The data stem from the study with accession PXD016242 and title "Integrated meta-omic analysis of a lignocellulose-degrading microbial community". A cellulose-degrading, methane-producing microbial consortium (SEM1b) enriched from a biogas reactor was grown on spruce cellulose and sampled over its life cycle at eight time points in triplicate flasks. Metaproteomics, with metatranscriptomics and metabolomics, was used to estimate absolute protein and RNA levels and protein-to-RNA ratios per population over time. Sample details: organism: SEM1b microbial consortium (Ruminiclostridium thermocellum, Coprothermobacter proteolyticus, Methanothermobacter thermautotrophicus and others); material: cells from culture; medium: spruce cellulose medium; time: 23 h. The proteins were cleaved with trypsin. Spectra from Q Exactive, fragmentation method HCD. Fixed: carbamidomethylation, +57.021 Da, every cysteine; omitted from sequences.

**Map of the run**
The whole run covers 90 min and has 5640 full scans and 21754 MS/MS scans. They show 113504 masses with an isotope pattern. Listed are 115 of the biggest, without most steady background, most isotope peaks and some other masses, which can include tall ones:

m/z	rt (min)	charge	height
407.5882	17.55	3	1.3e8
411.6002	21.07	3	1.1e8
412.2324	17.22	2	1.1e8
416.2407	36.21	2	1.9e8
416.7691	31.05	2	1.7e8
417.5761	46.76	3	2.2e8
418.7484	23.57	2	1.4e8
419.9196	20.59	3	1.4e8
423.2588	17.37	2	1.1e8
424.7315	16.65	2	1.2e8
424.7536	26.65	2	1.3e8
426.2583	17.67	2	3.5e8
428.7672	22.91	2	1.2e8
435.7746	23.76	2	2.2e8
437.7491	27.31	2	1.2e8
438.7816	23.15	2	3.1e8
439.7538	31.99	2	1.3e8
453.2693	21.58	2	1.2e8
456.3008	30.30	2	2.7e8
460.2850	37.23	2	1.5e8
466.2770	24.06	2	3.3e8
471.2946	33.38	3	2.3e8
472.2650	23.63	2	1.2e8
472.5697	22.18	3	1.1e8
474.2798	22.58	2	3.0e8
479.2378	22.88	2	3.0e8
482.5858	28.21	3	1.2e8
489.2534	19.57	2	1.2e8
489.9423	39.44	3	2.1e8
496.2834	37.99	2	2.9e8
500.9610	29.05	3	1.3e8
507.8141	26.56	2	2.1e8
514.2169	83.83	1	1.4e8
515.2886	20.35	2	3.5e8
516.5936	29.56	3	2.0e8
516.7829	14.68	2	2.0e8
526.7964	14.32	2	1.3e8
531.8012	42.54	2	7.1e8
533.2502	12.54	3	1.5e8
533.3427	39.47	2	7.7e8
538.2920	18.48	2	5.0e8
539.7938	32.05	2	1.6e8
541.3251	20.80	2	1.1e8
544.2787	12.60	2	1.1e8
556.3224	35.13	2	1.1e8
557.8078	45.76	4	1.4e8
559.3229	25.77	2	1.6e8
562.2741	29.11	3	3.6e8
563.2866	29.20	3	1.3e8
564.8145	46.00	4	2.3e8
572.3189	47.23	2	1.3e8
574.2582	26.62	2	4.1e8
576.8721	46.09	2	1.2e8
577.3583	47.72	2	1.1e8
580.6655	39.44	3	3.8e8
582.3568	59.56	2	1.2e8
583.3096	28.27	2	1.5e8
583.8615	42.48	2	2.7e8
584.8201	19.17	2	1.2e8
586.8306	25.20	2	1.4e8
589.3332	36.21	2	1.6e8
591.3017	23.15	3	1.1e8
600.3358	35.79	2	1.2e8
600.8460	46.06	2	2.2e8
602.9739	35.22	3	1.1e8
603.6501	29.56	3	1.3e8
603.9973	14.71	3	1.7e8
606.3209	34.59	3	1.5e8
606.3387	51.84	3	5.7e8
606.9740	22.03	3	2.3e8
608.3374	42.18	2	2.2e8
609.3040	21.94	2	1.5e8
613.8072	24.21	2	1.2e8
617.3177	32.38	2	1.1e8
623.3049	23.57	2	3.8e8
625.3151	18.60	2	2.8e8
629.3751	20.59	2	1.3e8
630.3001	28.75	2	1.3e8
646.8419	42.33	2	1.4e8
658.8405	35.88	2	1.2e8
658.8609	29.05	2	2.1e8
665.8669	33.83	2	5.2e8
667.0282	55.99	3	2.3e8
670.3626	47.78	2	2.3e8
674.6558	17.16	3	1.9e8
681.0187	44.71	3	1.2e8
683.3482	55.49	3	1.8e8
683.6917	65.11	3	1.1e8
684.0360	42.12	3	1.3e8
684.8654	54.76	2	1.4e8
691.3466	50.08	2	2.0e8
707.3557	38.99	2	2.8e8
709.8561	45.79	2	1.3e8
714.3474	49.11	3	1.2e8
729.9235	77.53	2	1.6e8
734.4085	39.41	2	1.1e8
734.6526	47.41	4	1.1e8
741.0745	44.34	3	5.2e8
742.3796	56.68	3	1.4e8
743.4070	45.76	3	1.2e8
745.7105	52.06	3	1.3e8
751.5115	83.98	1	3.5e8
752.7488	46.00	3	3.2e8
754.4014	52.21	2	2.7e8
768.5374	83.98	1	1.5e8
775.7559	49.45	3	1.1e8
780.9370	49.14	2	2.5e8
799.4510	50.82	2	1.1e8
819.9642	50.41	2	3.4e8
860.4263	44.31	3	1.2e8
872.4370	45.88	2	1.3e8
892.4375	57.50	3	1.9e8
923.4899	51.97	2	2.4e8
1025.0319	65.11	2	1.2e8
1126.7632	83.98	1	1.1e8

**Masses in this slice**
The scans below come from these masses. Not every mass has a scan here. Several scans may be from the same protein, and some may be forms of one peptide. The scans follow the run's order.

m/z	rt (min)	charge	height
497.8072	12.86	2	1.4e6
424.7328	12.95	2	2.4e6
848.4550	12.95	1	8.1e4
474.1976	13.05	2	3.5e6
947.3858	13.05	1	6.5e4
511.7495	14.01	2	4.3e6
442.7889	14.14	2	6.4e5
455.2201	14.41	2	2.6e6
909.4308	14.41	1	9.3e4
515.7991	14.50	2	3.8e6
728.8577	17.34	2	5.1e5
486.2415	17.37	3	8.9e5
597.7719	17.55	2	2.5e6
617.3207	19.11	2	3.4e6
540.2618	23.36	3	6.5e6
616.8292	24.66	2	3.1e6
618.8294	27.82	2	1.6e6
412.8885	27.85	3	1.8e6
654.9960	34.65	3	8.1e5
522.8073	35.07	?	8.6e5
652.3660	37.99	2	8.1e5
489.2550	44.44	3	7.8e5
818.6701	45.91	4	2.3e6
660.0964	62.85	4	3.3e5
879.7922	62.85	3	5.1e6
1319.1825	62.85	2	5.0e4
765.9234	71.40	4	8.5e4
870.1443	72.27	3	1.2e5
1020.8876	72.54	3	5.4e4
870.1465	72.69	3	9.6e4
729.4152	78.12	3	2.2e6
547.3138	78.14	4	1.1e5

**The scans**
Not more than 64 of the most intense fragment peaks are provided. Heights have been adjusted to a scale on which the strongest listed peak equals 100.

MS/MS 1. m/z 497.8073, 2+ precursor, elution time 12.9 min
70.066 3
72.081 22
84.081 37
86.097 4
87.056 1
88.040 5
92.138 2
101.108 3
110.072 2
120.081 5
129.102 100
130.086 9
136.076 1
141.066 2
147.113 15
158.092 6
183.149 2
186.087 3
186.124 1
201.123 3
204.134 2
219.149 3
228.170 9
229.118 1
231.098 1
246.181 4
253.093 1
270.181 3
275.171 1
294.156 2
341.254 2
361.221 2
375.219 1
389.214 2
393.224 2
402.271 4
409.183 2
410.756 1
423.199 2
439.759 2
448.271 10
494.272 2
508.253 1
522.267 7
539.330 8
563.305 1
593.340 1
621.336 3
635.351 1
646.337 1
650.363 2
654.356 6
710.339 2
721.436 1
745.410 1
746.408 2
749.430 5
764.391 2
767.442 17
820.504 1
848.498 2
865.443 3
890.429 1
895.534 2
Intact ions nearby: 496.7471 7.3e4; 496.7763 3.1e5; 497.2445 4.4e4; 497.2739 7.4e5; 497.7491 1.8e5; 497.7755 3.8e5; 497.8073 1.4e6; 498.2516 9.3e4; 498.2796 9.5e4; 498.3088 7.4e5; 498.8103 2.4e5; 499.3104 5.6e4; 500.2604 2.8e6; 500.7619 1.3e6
Top hit: VKIDHGVVK [confident, 99%]
Assigned peaks: 72.081: immonium V, 84.081: immonium K-NH3, 86.097: immonium L/I, 88.040: immonium D, 101.108: immonium K, 110.072: immonium H, 129.102: y1-H2O, 130.086: y1-NH3, 147.113: y1, 228.170: b2, 246.181: y2, 294.156: int(HGV), 341.254: b3, 375.219: b7^2, 393.224: int(HGVV), 402.271: y4, 409.183: int(DHGV), 423.199: int(IDHG), 439.759: y8-NH3^2, 448.271: y8^2, 494.272: int(KIDH), 539.330: y5, 593.340: b5, 650.363: b6, 654.356: y6, 721.436: a7, 749.430: b7, 767.442: y7, 820.504: a8, 848.498: b8, 895.534: y8

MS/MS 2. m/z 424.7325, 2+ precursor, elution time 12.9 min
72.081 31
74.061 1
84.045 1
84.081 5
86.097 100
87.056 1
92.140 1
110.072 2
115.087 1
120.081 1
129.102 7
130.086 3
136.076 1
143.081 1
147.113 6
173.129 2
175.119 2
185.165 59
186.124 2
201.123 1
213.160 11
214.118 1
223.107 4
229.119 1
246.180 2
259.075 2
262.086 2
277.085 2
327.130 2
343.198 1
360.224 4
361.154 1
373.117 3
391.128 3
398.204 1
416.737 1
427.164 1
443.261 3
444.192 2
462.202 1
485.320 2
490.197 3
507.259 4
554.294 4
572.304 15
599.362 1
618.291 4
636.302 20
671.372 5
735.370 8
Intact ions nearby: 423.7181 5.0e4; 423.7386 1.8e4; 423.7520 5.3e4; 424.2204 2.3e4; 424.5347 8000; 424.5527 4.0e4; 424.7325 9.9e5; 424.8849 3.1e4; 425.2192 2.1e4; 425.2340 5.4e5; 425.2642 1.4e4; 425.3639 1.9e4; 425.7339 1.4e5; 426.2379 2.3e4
Top hit: LVEM(+15.99)NVK [confident, 99%]
Assigned peaks: 72.081: immonium V, 84.045: immonium E-H2O, 84.081: immonium K-NH3, 86.097: immonium L/I, 87.056: immonium N, 129.102: y1-H2O, 130.086: y1-NH3, 147.113: y1, 185.165: a2, 186.124: int(NV-CO), 201.123: int(VE-CO), 213.160: b2, 214.118: int(NV), 229.119: int(VE), 246.180: y2, 259.075: int(EM(+15.99)-H2O), 262.086: int(M(+15.99)N), 277.085: int(EM(+15.99)), 343.198: y3-NH3, 360.224: y3, 361.154: int(M(+15.99)NV), 373.117: int(EM(+15.99)N-H2O), 391.128: int(EM(+15.99)N), 443.261: y4-CH4SO, 490.197: int(VEM(+15.99)N), 507.259: y4, 572.304: y5-CH4SO, 618.291: y5-H2O, 636.302: y5, 671.372: y6-CH4SO, 735.370: y6

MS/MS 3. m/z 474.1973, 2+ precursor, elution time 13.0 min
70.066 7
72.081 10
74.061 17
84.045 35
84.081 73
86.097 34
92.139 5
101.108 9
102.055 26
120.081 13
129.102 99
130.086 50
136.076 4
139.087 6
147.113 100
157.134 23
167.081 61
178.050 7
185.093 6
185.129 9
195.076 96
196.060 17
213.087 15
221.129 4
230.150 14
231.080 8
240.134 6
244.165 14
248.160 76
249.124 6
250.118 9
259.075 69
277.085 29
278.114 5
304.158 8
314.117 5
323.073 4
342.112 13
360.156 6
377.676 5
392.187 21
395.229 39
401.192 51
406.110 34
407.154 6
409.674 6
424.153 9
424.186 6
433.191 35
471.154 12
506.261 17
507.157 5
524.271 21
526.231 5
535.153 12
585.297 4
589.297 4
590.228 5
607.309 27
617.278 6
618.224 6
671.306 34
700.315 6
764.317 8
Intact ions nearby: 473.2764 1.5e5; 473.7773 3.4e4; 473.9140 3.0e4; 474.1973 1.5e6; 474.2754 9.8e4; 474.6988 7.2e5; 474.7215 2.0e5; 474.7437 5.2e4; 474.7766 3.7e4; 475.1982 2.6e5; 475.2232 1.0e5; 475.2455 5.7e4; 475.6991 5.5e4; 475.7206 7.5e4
Top hit: EM(+15.99)M(+15.99)EFTK [confident, 99%]
Assigned peaks: 74.061: immonium T, 84.045: immonium E-H2O, 84.081: immonium K-NH3, 101.108: immonium K, 102.055: a1, 120.081: immonium F, 129.102: y1-H2O, 130.086: y1-NH3, 147.113: y1, 213.087: b2-CH4SO, 230.150: y2-H2O, 248.160: y2, 259.075: b2-H2O, 277.085: b2, 377.676: y6-CH4SO^2, 395.229: y3, 406.110: b3-H2O, 409.674: y6^2, 424.153: int(M(+15.99)EF), 506.261: y4-H2O, 524.271: y4, 535.153: b4-H2O, 607.309: y5-CH4SO, 671.306: y5

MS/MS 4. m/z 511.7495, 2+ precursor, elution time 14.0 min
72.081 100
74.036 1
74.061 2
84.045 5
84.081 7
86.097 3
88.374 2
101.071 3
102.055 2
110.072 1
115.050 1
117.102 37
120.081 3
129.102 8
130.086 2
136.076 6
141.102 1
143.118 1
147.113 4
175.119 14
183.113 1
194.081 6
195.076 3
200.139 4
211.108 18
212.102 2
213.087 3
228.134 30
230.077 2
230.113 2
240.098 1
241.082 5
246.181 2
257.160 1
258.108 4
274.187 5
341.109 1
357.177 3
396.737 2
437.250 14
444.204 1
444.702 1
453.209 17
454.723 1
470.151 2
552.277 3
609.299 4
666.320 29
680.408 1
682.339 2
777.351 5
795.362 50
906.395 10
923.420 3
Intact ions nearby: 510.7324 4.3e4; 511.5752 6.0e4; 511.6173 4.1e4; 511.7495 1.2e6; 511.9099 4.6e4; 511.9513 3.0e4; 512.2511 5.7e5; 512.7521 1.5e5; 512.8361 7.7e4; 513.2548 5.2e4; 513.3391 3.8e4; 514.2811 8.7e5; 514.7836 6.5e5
Top hit: VQEGGDYVR [confident, 99%]
Assigned peaks: 72.081: immonium V, 84.045: immonium E-H2O, 101.071: immonium Q, 102.055: immonium E, 115.050: int(GG), 136.076: immonium Y, 175.119: y1, 200.139: a2, 211.108: b2-NH3, 228.134: b2, 230.077: int(GGD), 230.113: int(QE-CO), 240.098: int(QE-H2O), 257.160: y2-NH3, 258.108: int(QE), 274.187: y2, 357.177: b3, 437.250: y3, 453.209: b5-H2O, 552.277: y4, 609.299: y5, 666.320: y6, 777.351: y7-H2O, 795.362: y7, 906.395: y8-NH3, 923.420: y8

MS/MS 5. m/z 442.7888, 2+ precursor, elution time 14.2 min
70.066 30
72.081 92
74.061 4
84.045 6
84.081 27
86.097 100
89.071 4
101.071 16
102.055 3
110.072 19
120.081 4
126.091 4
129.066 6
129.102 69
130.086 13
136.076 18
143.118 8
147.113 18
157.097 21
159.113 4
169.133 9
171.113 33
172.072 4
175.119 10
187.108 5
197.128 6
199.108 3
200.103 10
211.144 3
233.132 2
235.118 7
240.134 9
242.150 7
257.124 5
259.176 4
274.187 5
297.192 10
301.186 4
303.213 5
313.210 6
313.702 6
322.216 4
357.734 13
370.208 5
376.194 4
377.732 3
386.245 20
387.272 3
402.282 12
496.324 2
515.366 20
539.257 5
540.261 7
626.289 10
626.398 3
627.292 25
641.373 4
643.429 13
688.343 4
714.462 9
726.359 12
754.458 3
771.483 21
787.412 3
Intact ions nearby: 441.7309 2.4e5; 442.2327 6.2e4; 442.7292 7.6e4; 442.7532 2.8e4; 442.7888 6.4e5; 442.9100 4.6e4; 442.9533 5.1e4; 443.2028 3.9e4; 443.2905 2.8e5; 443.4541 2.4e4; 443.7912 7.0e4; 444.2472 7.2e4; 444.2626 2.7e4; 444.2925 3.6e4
Top hit: LGAQIVRK [confident, 99%]
Assigned peaks: 72.081: immonium V, 84.045: immonium Q-NH3, 84.081: immonium K-NH3, 86.097: immonium L/I, 101.071: immonium Q, 129.066: int(GA), 129.102: y1-H2O, 130.086: y1-NH3, 143.118: a2, 147.113: y1, 171.113: b2, 200.103: int(AQ), 242.150: b3, 257.124: int(GAQ), 303.213: y2, 313.702: y5-NH3^2, 322.216: y5^2, 357.734: y6^2, 370.208: b4, 377.732: y7-NH3^2, 386.245: y7^2, 402.282: y3, 515.366: y4, 626.398: y5-NH3, 643.429: y5, 714.462: y6, 754.458: y7-NH3, 771.483: y7

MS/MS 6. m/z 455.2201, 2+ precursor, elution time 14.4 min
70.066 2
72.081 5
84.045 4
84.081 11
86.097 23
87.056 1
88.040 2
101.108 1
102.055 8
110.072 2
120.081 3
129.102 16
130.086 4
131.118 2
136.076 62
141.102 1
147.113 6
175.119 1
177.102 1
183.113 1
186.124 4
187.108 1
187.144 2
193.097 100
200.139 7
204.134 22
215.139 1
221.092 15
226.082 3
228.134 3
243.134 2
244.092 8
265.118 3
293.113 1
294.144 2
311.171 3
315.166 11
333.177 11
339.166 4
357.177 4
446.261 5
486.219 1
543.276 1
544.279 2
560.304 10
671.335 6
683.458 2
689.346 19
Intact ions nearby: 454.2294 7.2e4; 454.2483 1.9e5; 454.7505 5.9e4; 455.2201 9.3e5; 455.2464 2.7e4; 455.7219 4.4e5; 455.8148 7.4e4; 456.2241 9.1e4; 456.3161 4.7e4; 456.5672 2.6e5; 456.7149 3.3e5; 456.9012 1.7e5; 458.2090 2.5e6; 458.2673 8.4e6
Top hit: GYENIEGK [confident, 99%]
Assigned peaks: 84.045: immonium E-H2O, 84.081: immonium K-NH3, 86.097: immonium L/I, 87.056: immonium N, 101.108: immonium K, 102.055: immonium E, 129.102: y1-H2O, 130.086: y1-NH3, 136.076: immonium Y, 147.113: y1, 186.124: y2-H2O, 187.108: y2-NH3, 193.097: a2, 200.139: int(NI-CO), 204.134: y2, 215.139: int(IE-CO), 221.092: b2, 226.082: int(EN-H2O), 228.134: int(NI), 243.134: int(IE), 244.092: int(EN), 265.118: int(YE-CO), 293.113: int(YE), 315.166: y3-H2O, 333.177: y3, 339.166: int(ENI-H2O), 357.177: int(ENI), 446.261: y4, 486.219: int(ENIE), 543.276: y5-NH3, 560.304: y5, 671.335: y6-H2O, 689.346: y6

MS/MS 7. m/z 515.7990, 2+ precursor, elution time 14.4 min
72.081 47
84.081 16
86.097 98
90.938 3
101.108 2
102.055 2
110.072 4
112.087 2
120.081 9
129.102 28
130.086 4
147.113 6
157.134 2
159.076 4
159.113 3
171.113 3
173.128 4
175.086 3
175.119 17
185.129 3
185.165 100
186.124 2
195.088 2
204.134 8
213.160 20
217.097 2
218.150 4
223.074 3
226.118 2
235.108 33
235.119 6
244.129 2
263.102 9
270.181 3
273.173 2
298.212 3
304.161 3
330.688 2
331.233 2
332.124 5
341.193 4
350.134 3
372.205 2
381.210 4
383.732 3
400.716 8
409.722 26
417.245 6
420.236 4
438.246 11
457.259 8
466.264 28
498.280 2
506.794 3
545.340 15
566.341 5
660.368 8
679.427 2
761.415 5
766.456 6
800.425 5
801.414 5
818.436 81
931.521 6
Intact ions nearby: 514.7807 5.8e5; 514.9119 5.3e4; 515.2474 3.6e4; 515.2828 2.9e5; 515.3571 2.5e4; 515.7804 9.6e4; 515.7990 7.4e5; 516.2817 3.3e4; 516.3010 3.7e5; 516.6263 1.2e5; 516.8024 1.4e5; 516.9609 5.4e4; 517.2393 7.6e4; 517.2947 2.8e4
Top hit: VIGTDKIER [confident, 99%]
Assigned peaks: 72.081: immonium V, 84.081: immonium K-NH3, 86.097: immonium L/I, 101.108: immonium K, 102.055: immonium E, 112.087: immonium R-NH3, 159.076: int(GT), 171.113: int(IG), 175.119: y1, 185.165: a2, 213.160: b2, 244.129: int(DK), 270.181: b3, 273.173: y4^2, 304.161: y2, 330.688: y5^2, 372.205: y6-H2O^2, 381.210: y6^2, 400.716: y7-H2O^2, 409.722: y7^2, 417.245: y3, 457.259: y8-H2O^2, 466.264: y8^2, 506.794: precursor-H2O^2, 545.340: y4, 660.368: y5, 761.415: y6, 800.425: y7-H2O, 801.414: y7-NH3, 818.436: y7, 931.521: y8

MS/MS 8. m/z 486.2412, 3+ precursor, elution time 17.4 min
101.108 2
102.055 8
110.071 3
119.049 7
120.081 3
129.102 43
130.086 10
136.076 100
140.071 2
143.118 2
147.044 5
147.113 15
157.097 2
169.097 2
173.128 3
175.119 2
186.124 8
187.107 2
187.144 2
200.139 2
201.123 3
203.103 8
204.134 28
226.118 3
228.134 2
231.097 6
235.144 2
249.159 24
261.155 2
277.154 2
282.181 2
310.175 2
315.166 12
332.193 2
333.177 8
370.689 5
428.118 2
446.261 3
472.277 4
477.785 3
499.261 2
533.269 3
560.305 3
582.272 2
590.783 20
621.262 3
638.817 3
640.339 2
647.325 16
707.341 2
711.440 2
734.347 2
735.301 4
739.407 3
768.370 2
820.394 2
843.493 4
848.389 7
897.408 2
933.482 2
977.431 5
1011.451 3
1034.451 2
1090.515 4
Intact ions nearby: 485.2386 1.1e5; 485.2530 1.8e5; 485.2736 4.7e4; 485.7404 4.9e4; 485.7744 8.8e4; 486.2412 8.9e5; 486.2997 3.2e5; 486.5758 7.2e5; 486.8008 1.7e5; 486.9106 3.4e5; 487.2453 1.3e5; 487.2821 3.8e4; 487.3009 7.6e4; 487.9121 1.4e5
Relative to scan 6, this peptide measures about 547.28 Da heavier. Shared peaks include that scan's y1, y2, y3, y4 and y5. Shifted by that mass: scan 6's b2 to 768.370 (b6 here).
Top hit: YIDRGYENIEGK [confident, 99%]
Assigned peaks: 101.108: immonium K, 102.055: immonium E, 129.102: y1-H2O, 130.086: y1-NH3, 136.076: immonium Y, 147.113: y1, 186.124: y2-H2O, 187.107: y2-NH3, 200.139: int(NI-CO), 204.134: y2, 228.134: int(NI), 249.159: a2, 277.154: b2, 315.166: y3-H2O, 333.177: y3, 446.261: y4, 533.269: y9^2, 560.305: y5, 582.272: y10-NH3^2, 590.783: y10^2, 638.817: y11-NH3^2, 647.325: y11^2, 768.370: b6, 897.408: b7, 1011.451: b8

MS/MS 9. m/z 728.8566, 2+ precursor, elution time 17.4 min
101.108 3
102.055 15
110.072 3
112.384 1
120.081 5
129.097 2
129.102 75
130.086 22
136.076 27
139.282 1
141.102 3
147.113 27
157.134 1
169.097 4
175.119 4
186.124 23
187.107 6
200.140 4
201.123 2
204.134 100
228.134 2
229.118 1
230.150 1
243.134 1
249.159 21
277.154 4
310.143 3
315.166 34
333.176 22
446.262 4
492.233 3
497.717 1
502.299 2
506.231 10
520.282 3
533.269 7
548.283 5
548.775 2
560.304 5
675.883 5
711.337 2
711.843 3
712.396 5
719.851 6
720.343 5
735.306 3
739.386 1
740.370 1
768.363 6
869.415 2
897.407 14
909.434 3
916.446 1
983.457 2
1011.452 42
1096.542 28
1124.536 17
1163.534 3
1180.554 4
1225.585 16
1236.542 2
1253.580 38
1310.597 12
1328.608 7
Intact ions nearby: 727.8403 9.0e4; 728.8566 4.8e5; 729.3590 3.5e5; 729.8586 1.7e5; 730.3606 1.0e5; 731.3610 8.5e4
The same neutral mass as scan 8, in a different charge state and at about the same time. Shared peaks include scan 8's b7, b8, y1, y2, y3, y4, y5 and y9^2.
Top hit: YIDRGYENIEGK [confident, 99%]
Assigned peaks: 101.108: immonium K, 102.055: immonium E, 129.102: y1-H2O, 130.086: y1-NH3, 136.076: immonium Y, 147.113: y1, 186.124: y2-H2O, 187.107: y2-NH3, 200.140: int(NI-CO), 201.123: int(ID-CO), 204.134: y2, 228.134: int(NI), 229.118: int(ID), 243.134: int(IE), 249.159: a2, 277.154: b2, 315.166: y3-H2O, 333.176: y3, 446.262: y4, 497.717: b8-NH3^2, 506.231: b8^2, 533.269: y9^2, 548.283: b4, 560.304: y5, 719.851: precursor-H2O^2, 720.343: precursor-NH3^2, 740.370: a6, 768.363: b6, 869.415: a7, 897.407: b7, 909.434: y8, 983.457: a8, 1011.452: b8, 1096.542: a9, 1124.536: b9, 1163.534: y10-NH3, 1180.554: y10, 1225.585: a10, 1236.542: b10-NH3, 1253.580: b10, 1310.597: b11

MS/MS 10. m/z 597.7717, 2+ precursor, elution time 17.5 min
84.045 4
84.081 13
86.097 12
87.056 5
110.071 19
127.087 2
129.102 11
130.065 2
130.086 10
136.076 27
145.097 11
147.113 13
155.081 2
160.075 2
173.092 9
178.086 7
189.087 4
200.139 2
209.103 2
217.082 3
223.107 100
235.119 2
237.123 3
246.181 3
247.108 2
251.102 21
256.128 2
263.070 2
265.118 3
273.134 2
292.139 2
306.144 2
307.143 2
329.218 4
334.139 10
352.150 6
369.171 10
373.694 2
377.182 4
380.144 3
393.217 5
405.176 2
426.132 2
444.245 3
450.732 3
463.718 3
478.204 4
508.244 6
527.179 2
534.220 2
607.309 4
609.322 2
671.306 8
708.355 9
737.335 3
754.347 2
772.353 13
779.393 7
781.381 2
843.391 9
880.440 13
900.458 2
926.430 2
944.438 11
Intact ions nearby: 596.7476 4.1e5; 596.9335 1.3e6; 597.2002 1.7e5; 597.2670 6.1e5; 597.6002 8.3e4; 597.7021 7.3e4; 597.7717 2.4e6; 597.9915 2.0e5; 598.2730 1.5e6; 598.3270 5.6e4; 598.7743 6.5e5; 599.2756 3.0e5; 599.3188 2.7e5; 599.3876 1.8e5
Top hit: SYTATYDM(+15.99)VK [confident, 99%]
Assigned peaks: 84.081: immonium K-NH3, 129.102: y1-H2O, 130.086: y1-NH3, 136.076: immonium Y, 145.097: int(TA-CO), 147.113: y1, 155.081: int(TA-H2O), 173.092: int(TA), 223.107: a2, 237.123: int(YT-CO), 246.181: y2, 247.108: int(YT-H2O), 251.102: b2, 263.070: int(DM(+15.99)), 265.118: int(YT), 329.218: y3-CH4SO, 334.139: b3-H2O, 352.150: b3, 380.144: int(TYD), 393.217: y3, 405.176: b4-H2O, 426.132: int(YDM(+15.99)), 444.245: y4-CH4SO, 463.718: y8-H2O^2, 508.244: y4, 527.179: int(TYDM(+15.99)), 607.309: y5-CH4SO, 671.306: y5, 708.355: y6-CH4SO, 754.347: y6-H2O, 772.353: y6, 779.393: y7-CH4SO, 843.391: y7, 880.440: y8-CH4SO, 926.430: y8-H2O, 944.438: y8

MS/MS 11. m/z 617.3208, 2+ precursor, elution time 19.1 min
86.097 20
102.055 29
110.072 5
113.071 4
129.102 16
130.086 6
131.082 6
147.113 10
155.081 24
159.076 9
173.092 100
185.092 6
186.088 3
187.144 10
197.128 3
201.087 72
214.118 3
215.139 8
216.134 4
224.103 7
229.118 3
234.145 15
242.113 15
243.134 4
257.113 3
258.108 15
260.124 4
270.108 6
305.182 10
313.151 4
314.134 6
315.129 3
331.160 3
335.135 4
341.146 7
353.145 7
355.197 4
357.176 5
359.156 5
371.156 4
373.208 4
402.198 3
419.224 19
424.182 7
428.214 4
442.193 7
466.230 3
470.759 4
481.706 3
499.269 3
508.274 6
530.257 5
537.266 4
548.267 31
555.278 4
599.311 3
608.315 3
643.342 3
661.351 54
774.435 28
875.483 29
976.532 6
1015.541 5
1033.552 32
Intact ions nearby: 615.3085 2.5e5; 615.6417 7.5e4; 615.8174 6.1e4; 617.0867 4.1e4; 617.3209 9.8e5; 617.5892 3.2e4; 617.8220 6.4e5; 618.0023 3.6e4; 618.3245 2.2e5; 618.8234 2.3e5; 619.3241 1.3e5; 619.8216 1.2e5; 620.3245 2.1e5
Top hit: AEGTTIIENASK [confident, 99%]
Assigned peaks: 86.097: immonium L/I, 102.055: immonium E, 129.102: y1-H2O, 130.086: y1-NH3, 131.082: int(GT-CO), 147.113: y1, 159.076: int(GT), 173.092: a2, 186.088: int(NA), 187.144: int(TI-CO), 197.128: int(TI-H2O), 201.087: b2, 215.139: int(TI), 216.134: y2-H2O, 234.145: y2, 242.113: int(GTT-H2O), 243.134: int(IE), 258.108: b3, 260.124: int(GTT), 305.182: y3, 315.129: int(ENA), 331.160: a4, 341.146: b4-H2O, 357.176: int(IEN), 359.156: b4, 373.208: int(GTTI), 402.198: y4-NH3, 419.224: y4, 428.214: int(IENA), 442.193: b5-H2O, 508.274: y10-H2O^2, 530.257: y5-H2O, 548.267: y5, 555.278: b6-H2O, 608.315: precursor-H2O^2, 643.342: y6-H2O, 661.351: y6, 774.435: y7, 875.483: y8, 976.532: y9, 1015.541: y10-H2O, 1033.552: y10

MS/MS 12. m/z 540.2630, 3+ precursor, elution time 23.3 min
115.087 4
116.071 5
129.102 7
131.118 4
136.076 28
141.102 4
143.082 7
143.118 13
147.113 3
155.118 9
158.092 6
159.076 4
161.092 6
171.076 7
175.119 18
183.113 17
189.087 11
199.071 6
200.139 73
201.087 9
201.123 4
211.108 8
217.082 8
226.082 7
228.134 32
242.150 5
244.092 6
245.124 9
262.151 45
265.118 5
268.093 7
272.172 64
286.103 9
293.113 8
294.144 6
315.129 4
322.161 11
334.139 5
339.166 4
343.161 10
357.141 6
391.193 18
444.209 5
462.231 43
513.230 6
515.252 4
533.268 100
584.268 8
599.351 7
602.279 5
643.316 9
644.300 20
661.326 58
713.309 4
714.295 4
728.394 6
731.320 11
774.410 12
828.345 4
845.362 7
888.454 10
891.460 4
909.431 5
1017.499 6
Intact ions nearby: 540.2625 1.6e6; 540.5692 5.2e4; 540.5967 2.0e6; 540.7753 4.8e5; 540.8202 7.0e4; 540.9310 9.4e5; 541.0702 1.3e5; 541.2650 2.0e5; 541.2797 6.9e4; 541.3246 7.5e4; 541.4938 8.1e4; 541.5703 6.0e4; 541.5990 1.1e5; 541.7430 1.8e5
Top hit: NLDNAAENLQAAESR via the M+3 peak [likely, 80%]; else NLDN(+0.98)AAENLQAAESR via the M+2 peak [unlikely, 15%]
Assigned peaks (best match): 115.087: int(AA-CO), 143.082: int(AA), 158.092: y1-NH3, 175.119: y1, 189.087: int(ES-CO), 199.071: int(ES-H2O), 200.139: a2, 201.087: int(AE), 211.108: b2-NH3, 217.082: int(ES), 226.082: int(EN-H2O), 228.134: b2, 242.150: int(LQ), 244.092: int(EN), 245.124: y2-NH3, 262.151: y2, 315.129: int(AEN), 322.161: y6-H2O^2, 343.161: b3, 391.193: y3, 462.231: y4, 515.252: y5-H2O, 533.268: y5, 643.316: y6-H2O, 644.300: y6-NH3, 661.326: y6, 774.410: y7, 888.454: y8, 1017.499: y9

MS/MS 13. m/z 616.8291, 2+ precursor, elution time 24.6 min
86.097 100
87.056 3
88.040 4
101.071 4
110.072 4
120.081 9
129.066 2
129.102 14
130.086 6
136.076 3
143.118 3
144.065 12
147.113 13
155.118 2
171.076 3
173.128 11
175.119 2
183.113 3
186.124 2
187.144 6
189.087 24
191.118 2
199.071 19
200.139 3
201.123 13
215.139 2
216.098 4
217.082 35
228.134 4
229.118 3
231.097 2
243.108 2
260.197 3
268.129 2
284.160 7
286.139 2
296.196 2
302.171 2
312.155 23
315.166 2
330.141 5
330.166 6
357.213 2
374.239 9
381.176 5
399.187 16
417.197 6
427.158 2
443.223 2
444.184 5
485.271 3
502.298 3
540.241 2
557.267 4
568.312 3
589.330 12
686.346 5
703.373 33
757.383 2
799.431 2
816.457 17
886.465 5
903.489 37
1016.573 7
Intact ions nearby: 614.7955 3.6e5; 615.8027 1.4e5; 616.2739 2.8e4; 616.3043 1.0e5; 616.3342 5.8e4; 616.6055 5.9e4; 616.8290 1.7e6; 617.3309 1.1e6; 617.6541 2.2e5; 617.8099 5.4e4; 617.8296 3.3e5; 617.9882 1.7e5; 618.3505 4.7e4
Top hit: DTLSINSQNIK [confident, 99%]
Assigned peaks: 86.097: immonium L/I, 87.056: immonium N, 88.040: a1, 101.071: immonium Q, 129.102: y1-H2O, 130.086: y1-NH3, 147.113: y1, 173.128: int(LS-CO), 183.113: int(LS-H2O), 187.144: int(TL-CO), 189.087: a2, 199.071: b2-H2O, 200.139: int(IN-CO), 201.123: int(LS), 215.139: int(TL), 216.098: int(SQ), 217.082: b2, 228.134: int(IN), 243.108: int(QN), 260.197: y2, 302.171: a3, 312.155: b3-H2O, 315.166: int(SIN), 330.141: int(NSQ), 330.166: b3, 357.213: y3-NH3, 374.239: y3, 399.187: b4-H2O, 417.197: b4, 443.223: int(INSQ), 444.184: int(NSQN), 485.271: y4-NH3, 502.298: y4, 589.330: y5, 686.346: y6-NH3, 703.373: y6, 799.431: y7-NH3, 816.457: y7, 886.465: y8-NH3, 903.489: y8, 1016.573: y9

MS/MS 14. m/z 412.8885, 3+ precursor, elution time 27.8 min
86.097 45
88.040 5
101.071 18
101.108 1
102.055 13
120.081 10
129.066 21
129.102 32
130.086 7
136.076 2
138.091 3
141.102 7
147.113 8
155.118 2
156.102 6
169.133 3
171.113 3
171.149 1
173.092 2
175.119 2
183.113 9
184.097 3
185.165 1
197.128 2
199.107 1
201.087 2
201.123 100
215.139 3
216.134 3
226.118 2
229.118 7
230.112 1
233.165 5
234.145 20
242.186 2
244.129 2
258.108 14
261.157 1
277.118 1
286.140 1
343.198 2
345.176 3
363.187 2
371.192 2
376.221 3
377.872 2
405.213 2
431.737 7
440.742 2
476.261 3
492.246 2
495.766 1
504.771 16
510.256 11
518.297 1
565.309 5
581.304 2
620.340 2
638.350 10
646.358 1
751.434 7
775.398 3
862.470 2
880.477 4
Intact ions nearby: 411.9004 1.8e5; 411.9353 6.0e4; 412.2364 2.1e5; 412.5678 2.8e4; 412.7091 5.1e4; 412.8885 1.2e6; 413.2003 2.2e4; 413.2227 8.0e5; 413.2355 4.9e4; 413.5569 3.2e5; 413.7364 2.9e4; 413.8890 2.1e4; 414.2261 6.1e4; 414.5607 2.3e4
Top hit: DLGAEIKFESK [confident, 99%]
Assigned peaks: 86.097: immonium L/I, 88.040: a1, 101.071: int(GA-CO), 101.108: immonium K, 102.055: immonium E, 120.081: immonium F, 129.066: int(GA), 129.102: y1-H2O, 130.086: y1-NH3, 147.113: y1, 171.113: int(LG), 173.092: y3-H2O^2, 201.087: int(AE), 201.123: a2, 216.134: y2-H2O, 229.118: b2, 234.145: y2, 242.186: int(IK), 258.108: int(GAE), 277.118: int(FE), 286.140: b3, 345.176: y3-H2O, 363.187: y3, 371.192: int(LGAE), 376.221: y6^2, 405.213: int(KFE), 431.737: y7-H2O^2, 440.742: y7^2, 476.261: y8^2, 492.246: y4-H2O, 495.766: y9-H2O^2, 504.771: y9^2, 510.256: y4, 518.297: int(EIKF), 620.340: y5-H2O, 638.350: y5, 751.434: y6, 862.470: y7-H2O, 880.477: y7

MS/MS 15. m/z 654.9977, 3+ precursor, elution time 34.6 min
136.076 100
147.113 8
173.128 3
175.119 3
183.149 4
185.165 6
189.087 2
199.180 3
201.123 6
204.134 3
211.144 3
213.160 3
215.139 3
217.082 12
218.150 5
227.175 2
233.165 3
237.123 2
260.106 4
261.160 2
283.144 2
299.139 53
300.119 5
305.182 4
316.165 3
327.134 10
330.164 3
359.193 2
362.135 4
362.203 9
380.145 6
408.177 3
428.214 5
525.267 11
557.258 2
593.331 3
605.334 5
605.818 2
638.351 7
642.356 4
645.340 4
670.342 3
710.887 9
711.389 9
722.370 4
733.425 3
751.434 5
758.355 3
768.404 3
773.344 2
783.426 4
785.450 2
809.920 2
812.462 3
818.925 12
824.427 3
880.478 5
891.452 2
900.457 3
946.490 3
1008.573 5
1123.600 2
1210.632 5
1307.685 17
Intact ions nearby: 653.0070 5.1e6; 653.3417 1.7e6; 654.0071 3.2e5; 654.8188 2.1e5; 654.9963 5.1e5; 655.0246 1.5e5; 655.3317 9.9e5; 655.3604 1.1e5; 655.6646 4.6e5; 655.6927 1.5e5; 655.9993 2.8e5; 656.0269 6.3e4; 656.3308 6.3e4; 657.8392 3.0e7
Top hit: YYTDLPSDKELLYGSAK [confident, 99%]
Assigned peaks: 136.076: immonium Y, 147.113: y1, 183.149: int(LP-CO), 189.087: int(TD-CO), 199.180: int(LL-CO), 201.123: y2-NH3, 211.144: int(LP), 217.082: int(TD), 218.150: y2, 227.175: int(LL), 299.139: a2, 300.119: int(PSD), 305.182: y3, 327.134: b2, 330.164: int(TDL), 362.135: int(YTD-H2O), 362.203: y4, 380.145: int(YTD), 428.214: int(PSDK), 525.267: y5, 557.258: int(PSDKE), 605.818: y11^2, 638.351: y6, 645.340: y12-H2O^2, 670.342: int(PSDKEL), 710.887: y13^2, 711.389: y13^2+i, 733.425: y7-H2O, 751.434: y7, 768.404: y14^2, 809.920: y15-H2O^2, 818.925: y15^2, 880.478: y8, 891.452: y16-H2O^2, 900.457: y16^2, 1008.573: y9, 1123.600: y10, 1210.632: y11, 1307.685: y12

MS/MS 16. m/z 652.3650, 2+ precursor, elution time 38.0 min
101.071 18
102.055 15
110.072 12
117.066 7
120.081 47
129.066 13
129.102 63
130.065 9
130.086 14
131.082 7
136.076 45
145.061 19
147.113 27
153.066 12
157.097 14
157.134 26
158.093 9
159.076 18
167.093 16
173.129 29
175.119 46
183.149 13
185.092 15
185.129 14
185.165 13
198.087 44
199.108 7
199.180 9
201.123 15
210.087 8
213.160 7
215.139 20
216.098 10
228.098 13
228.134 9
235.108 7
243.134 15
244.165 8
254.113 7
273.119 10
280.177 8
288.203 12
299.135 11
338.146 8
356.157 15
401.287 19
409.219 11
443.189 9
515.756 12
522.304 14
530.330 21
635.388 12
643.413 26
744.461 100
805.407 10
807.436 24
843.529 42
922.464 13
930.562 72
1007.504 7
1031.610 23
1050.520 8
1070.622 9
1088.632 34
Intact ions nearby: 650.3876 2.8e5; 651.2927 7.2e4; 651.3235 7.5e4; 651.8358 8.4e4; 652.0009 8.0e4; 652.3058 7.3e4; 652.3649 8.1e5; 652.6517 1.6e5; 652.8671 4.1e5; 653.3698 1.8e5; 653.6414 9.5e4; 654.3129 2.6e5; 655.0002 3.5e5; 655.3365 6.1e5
Top hit: GSAGTSVTLEILR [confident, 99%]
Assigned peaks: 101.071: int(AG-CO), 102.055: immonium E, 117.066: a2, 129.066: int(AG), 131.082: int(SA-CO), 145.061: b2, 158.093: y1-NH3, 159.076: int(SA), 173.129: int(VT-CO), 175.119: y1, 198.087: b3-H2O, 201.123: int(VT), 215.139: int(TL), 216.098: b3, 243.134: int(LE), 273.119: b4, 288.203: y2, 356.157: b5-H2O, 401.287: y3, 443.189: b6-H2O, 530.330: y4, 643.413: y5, 744.461: y6, 843.529: y7, 930.562: y8, 1031.610: y9, 1070.622: y10-H2O, 1088.632: y10

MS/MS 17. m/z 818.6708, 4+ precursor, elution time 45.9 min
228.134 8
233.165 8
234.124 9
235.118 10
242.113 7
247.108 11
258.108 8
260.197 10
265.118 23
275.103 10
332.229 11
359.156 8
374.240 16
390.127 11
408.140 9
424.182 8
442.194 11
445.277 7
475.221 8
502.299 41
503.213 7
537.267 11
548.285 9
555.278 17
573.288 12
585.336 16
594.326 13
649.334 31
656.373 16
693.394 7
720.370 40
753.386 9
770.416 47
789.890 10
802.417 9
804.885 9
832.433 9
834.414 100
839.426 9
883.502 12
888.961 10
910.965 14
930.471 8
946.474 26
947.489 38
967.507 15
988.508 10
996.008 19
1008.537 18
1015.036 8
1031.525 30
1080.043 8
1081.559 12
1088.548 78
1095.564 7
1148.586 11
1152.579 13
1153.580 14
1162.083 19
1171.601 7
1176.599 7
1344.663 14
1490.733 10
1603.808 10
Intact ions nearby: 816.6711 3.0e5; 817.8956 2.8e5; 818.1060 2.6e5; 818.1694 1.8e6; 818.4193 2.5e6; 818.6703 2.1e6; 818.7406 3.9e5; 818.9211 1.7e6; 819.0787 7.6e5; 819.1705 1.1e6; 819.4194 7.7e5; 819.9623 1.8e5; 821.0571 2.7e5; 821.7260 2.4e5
Top hit: AEGTTIIENASKEPHVVDVANFLNAM(+15.99)GANIK via the M+2 peak [confident, 99%]
Assigned peaks: 228.134: int(LN), 235.118: int(PH), 258.108: b3, 260.197: y2, 359.156: b4, 374.240: y3, 442.194: b5-H2O, 445.277: y4, 502.299: y5, 548.285: int(PHVVD), 555.278: b6-H2O, 573.288: b6, 585.336: y6-CH4SO, 649.334: y6, 656.373: y7-CH4SO, 720.370: y7, 770.416: y8-CH4SO, 789.890: b15^2, 834.414: y8, 839.426: b16^2, 883.502: y9-CH4SO, 888.961: b17^2, 930.471: y9-NH3, 946.474: b18^2, 947.489: y9, 996.008: b19^2, 1031.525: b20^2, 1080.043: b21-NH3^2, 1088.548: b21^2, 1162.083: b22^2, 1344.663: b13

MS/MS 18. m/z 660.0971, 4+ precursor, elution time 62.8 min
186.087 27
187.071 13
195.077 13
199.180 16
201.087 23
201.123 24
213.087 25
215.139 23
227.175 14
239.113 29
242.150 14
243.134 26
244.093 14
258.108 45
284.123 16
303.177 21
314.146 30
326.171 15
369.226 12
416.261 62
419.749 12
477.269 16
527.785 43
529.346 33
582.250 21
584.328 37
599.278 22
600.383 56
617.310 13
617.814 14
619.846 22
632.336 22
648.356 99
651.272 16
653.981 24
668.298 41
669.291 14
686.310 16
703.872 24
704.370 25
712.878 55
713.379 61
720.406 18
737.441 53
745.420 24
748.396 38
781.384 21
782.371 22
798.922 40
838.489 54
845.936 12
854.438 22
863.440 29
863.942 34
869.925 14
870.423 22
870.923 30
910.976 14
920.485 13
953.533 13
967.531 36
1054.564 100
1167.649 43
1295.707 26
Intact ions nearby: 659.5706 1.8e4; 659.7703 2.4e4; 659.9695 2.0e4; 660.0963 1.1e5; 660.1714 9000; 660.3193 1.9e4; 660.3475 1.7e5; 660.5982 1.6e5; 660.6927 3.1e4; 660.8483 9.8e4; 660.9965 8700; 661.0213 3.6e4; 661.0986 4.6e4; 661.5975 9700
Top hit: NAQDGISLIQTAEGALDEAHAILQR via the M+3 peak [probable, 90%]
Assigned peaks: 186.087: b2, 242.150: int(GAL), 258.108: int(AEG), 303.177: y2, 314.146: b3, 369.226: y6^2, 416.261: y3, 529.346: y4, 582.250: b6-NH3, 599.278: b6, 600.383: y5, 668.298: b7-H2O, 686.310: b7, 737.441: y6, 781.384: b8-H2O, 782.371: b8-NH3

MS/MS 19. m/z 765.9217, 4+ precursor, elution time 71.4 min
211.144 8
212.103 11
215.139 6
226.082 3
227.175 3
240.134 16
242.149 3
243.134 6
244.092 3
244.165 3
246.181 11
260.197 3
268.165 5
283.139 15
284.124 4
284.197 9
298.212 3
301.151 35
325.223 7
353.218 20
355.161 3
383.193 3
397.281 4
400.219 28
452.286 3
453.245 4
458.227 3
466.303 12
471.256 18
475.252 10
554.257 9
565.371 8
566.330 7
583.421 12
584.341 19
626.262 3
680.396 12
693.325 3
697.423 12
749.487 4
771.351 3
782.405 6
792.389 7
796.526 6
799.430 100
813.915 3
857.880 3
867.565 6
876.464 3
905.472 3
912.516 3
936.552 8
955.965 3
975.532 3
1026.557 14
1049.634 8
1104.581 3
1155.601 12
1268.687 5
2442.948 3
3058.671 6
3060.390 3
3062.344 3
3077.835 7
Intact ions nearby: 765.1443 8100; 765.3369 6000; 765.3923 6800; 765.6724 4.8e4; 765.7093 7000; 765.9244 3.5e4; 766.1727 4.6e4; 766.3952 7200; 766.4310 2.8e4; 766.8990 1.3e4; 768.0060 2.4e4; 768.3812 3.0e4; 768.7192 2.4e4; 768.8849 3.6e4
Top hit: NSVVAIIPAAILVDGPCTIENIPNINDVK via the M+1 peak [confident, 99%]
Assigned peaks: 211.144: int(IP), 212.103: int(PN), 215.139: int(TI), 226.082: int(EN-H2O), 227.175: int(II), 240.134: int(PAA), 243.134: int(IE), 244.092: int(EN), 246.181: y2, 283.139: b3-H2O, 284.124: b3-NH3, 284.197: int(VAI), 298.212: int(AII), 301.151: b3, 353.218: int(IPAA), 383.193: b4-NH3, 397.281: int(VAII), 400.219: b4, 453.245: b5-H2O, 458.227: y4-NH3, 466.303: int(PAAIL), 471.256: b5, 475.252: y4, 554.257: int(PNIND), 565.371: int(PAAILV), 566.330: b6-H2O, 584.341: b6, 680.396: b7-NH3, 697.423: b7, 782.405: y7-NH3, 799.430: y7, 813.915: y14^2, 912.516: y8, 936.552: b10, 1026.557: y9, 1049.634: b11, 1155.601: y10, 1268.687: y11

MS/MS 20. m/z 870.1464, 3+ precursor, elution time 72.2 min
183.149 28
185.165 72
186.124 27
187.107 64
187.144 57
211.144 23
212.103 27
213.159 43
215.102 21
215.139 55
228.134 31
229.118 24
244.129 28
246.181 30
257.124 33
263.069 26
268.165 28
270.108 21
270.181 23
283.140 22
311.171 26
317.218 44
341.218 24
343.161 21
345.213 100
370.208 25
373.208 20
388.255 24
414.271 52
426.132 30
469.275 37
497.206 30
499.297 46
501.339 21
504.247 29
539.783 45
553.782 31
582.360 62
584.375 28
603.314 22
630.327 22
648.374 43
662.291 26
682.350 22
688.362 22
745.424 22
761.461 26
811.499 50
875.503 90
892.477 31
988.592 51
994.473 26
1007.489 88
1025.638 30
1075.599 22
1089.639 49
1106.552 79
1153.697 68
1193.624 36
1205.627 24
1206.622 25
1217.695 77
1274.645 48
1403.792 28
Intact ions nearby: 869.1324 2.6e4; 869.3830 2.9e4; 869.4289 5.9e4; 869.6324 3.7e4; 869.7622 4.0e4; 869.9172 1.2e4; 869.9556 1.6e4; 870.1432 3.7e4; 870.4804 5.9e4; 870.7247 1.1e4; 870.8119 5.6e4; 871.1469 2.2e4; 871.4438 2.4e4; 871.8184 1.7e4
Top hit: LVGAQIYM(+15.99)DVVSVGATINIM(+15.99)LAAVK [confident, 99%]
Assigned peaks: 185.165: a2, 187.107: int(VS), 187.144: int(TI-CO), 213.159: b2, 215.102: int(DV), 215.139: int(TI), 228.134: int(IN), 244.129: int(SVG), 246.181: y2, 257.124: int(GAQ), 263.069: int(M(+15.99)D), 270.181: b3, 317.218: y3, 341.218: b4, 370.208: int(GAQI), 388.255: y4, 426.132: int(YM(+15.99)D), 469.275: b5, 501.339: y5, 582.360: b6, 584.375: y6-CH4SO, 648.374: y6, 745.424: b7, 761.461: y7, 811.499: y8-CH4SO, 875.503: y8, 988.592: y9, 1007.489: b9, 1025.638: y10-CH4SO, 1089.639: y10, 1106.552: b10, 1153.697: y12-CH4SO, 1205.627: b11, 1206.622: b11+i, 1217.695: y12, 1274.645: b12-H2O, 1403.792: y14

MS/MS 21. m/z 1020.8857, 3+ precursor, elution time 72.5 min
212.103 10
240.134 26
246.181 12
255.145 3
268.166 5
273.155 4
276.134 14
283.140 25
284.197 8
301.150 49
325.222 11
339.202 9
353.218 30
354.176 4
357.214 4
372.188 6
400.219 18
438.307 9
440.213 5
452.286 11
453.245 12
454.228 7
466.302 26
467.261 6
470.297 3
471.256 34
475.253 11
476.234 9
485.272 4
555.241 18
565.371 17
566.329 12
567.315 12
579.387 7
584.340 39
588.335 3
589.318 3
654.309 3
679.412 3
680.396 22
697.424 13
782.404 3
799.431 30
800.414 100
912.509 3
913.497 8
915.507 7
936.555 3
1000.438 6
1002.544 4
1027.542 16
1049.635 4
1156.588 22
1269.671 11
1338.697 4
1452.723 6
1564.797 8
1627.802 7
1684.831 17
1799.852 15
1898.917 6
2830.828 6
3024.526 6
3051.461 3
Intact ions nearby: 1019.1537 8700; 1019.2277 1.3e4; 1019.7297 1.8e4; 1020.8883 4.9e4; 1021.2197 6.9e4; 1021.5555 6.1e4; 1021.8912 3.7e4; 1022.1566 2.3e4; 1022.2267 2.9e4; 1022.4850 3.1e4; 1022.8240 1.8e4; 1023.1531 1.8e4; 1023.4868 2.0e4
Top hit: NSVVAIIPAAILVDGPCTIENIPN(+0.98)INDVK [likely, 65%]; else NSVVAIIPAAILVDGPCTIENIPNIN(+0.98)DVK [unlikely, 30%]
Assigned peaks (best match): 240.134: int(PAA), 246.181: y2, 273.155: a3, 283.140: b3-H2O, 284.197: int(VAI), 301.150: b3, 353.218: int(IPAA), 357.214: int(SVVA), 400.219: b4, 440.213: int(NIPN(+0.98)), 453.245: b5-H2O, 454.228: b5-NH3, 466.302: int(PAAIL), 471.256: b5, 475.253: y4, 555.241: int(PN(+0.98)IND), 565.371: int(PAAILV), 566.329: b6-H2O, 567.315: b6-NH3, 584.340: b6, 588.335: y5, 654.309: int(PN(+0.98)INDV), 679.412: b7-H2O, 680.396: b7-NH3, 697.424: b7, 782.404: y7-H2O, 800.414: y7, 913.497: y8, 936.555: b10, 1027.542: y9, 1049.635: b11, 1156.588: y10, 1269.671: y11, 1627.802: y14, 1684.831: y15, 1799.852: y16, 1898.917: y17

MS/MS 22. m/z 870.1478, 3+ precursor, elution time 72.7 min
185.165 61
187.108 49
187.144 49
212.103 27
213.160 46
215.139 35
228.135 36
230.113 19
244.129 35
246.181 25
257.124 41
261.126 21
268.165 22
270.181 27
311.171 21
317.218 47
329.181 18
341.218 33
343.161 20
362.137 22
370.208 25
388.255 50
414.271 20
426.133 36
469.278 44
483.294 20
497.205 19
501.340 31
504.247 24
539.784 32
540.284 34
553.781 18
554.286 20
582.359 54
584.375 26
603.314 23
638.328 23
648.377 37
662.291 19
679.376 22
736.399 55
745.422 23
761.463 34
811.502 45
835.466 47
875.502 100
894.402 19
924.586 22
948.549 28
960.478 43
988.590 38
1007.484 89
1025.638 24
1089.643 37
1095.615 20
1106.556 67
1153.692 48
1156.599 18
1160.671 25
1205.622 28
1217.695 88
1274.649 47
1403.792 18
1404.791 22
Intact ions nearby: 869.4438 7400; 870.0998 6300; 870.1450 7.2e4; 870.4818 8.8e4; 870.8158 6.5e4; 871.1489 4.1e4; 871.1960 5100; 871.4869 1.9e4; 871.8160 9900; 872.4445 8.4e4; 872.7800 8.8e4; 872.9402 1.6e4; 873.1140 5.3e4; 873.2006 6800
Same precursor as scan 20 and at about the same time. The peaks in common include that scan's y5, y6, y7, y8, y9, y10, y12 and y14.
Top hit: LVGAQIYM(+15.99)DVVSVGATINIM(+15.99)LAAVK [confident, 99%]
Assigned peaks: 185.165: a2, 187.108: int(VS), 187.144: int(TI-CO), 212.103: int(GAT-H2O), 213.160: b2, 215.139: int(TI), 228.135: int(IN), 230.113: int(GAT), 244.129: int(SVG), 246.181: y2, 257.124: int(GAQ), 261.126: int(IM(+15.99)), 270.181: b3, 311.171: int(TIN-H2O), 317.218: y3, 329.181: int(TIN), 341.218: b4, 362.137: int(M(+15.99)DV), 370.208: int(GAQI), 388.255: y4, 426.133: int(YM(+15.99)D), 469.278: b5, 501.340: y5, 582.359: b6, 584.375: y6-CH4SO, 648.377: y6, 745.422: b7, 761.463: y7, 811.502: y8-CH4SO, 875.502: y8, 924.586: y9-CH4SO, 988.590: y9, 1007.484: b9, 1025.638: y10-CH4SO, 1089.643: y10, 1106.556: b10, 1153.692: y12-CH4SO, 1160.671: y11, 1205.622: b11, 1217.695: y12, 1274.649: b12-H2O, 1403.792: y14, 1404.791: y14+i

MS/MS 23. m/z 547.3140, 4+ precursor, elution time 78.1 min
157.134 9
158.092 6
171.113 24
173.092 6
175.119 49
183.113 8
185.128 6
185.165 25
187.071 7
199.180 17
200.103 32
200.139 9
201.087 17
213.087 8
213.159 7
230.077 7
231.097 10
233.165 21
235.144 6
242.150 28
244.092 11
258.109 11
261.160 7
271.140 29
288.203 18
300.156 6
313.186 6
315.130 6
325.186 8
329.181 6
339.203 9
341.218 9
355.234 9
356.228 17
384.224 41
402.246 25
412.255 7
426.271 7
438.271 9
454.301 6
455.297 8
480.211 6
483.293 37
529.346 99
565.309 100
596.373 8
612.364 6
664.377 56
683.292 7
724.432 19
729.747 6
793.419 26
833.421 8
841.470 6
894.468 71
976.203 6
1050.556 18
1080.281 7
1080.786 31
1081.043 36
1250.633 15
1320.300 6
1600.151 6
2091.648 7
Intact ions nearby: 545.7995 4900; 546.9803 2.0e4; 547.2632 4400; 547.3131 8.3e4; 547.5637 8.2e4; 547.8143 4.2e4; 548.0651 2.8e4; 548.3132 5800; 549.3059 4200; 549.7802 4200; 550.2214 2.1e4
Top hit: AGAALVIAGLVAEGVTEVYNIR [confident, 99%]
Assigned peaks: 157.134: int(AL-CO), 158.092: y1-NH3, 171.113: int(GL), 173.092: int(AE-CO), 175.119: y1, 185.128: int(AL), 185.165: int(LV-CO), 187.071: int(EG), 200.103: b3, 201.087: int(AE), 213.087: int(TE-H2O), 213.159: int(LV), 231.097: int(TE), 242.150: int(IAG), 258.109: int(AEG), 271.140: b4, 288.203: y2, 300.156: int(VAE), 313.186: int(GAAL), 341.218: int(VIAG), 355.234: int(AALV), 356.228: a5, 384.224: b5, 402.246: y3, 455.297: a6, 483.293: b6, 565.309: y4, 596.373: b7, 664.377: y5, 724.432: b9, 793.419: y6, 894.468: y7, 1050.556: y9, 1250.633: y11

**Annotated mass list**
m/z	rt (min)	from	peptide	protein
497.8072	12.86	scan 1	VKIDHGVVK	murA
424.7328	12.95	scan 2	LVEM(+15.99)NVK	murA
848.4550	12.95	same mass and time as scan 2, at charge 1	LVEM(+15.99)NVK	murA
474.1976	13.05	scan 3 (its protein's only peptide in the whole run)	EM(+15.99)M(+15.99)EFTK	Flagellin (A0A1H2QU08) (rests on one peptide)
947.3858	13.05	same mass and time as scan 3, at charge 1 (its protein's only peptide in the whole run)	EM(+15.99)M(+15.99)EFTK	Flagellin (A0A1H2QU08) (rests on one peptide)
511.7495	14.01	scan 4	VQEGGDYVR	murA
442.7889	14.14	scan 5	LGAQIVRK	murA
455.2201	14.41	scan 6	GYENIEGK	murA
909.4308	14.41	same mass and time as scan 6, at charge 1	GYENIEGK	murA
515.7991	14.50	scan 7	VIGTDKIER	murA
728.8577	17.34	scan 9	YIDRGYENIEGK	murA
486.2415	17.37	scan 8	YIDRGYENIEGK	murA
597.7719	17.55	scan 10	SYTATYDM(+15.99)VK	murA
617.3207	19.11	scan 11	AEGTTIIENASK	murA
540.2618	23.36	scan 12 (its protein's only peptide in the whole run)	NLDNAAENLQAAESR via the M+3 peak (uncertain)	Flagellin (A0A1H2QU08) (rests on one peptide)
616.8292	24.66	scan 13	DTLSINSQNIK	murA
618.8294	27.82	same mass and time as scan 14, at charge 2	DLGAEIKFESK	murA
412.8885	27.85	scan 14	DLGAEIKFESK	murA
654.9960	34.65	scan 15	YYTDLPSDKELLYGSAK	Carboxyl-protease (B5Y942)
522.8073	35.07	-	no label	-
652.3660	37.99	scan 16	GSAGTSVTLEILR	Carboxyl-protease (B5Y942)
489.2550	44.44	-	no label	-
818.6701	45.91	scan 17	AEGTTIIENASKEPHVVDVANFLNAM(+15.99)GANIK via the M+2 peak	murA
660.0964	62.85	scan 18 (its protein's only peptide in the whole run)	NAQDGISLIQTAEGALDEAHAILQR via the M+3 peak	Flagellin (A0A1H2QU08) (rests on one peptide)
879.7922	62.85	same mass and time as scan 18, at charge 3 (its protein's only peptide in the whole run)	NAQDGISLIQTAEGALDEAHAILQR via the M+3 peak	Flagellin (A0A1H2QU08) (rests on one peptide)
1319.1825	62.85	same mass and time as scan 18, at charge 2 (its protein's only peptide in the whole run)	NAQDGISLIQTAEGALDEAHAILQR via the M+3 peak	Flagellin (A0A1H2QU08) (rests on one peptide)
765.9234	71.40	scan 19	NSVVAIIPAAILVDGPCTIENIPNINDVK via the M+1 peak	murA
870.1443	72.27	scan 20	LVGAQIYM(+15.99)DVVSVGATINIM(+15.99)LAAVK	murA
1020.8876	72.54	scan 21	NSVVAIIPAAILVDGPCTIENIPN(+0.98)INDVK (site uncertain)	murA
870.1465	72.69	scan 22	LVGAQIYM(+15.99)DVVSVGATINIM(+15.99)LAAVK	murA
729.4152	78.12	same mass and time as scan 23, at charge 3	AGAALVIAGLVAEGVTEVYNIR	murA
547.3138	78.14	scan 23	AGAALVIAGLVAEGVTEVYNIR	murA

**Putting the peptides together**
- Scans 1, 2, 4, 5, 6, 7, 8, 9, 10, 11, 13, 14, 17, 19, 20, 21, 22 and 23: 15 peptides of UDP-N-acetylglucosamine 1-carboxyvinyltransferase (murA, A3DHV1, Acetivibrio thermocellus). These scans cover residues 23-51, 59-90, 138-146, 152-207, 268-292, 373-406 and 410-417 of its 417 residues.
- Scans 3, 12 and 18: 3 peptides of Flagellin (SAMN05660923_00219, A0A1H2QU08, Tepidimicrobium xylanilyticum). These scans cover residues 65-89, 235-249 and 258-264 of its 291 residues.
- Scans 15 and 16: 2 peptides of Carboxyl-protease (COPRO5265_0964, B5Y942, Coprothermobacter proteolyticus). These scans cover residues 55-71 and 159-171 of its 377 residues.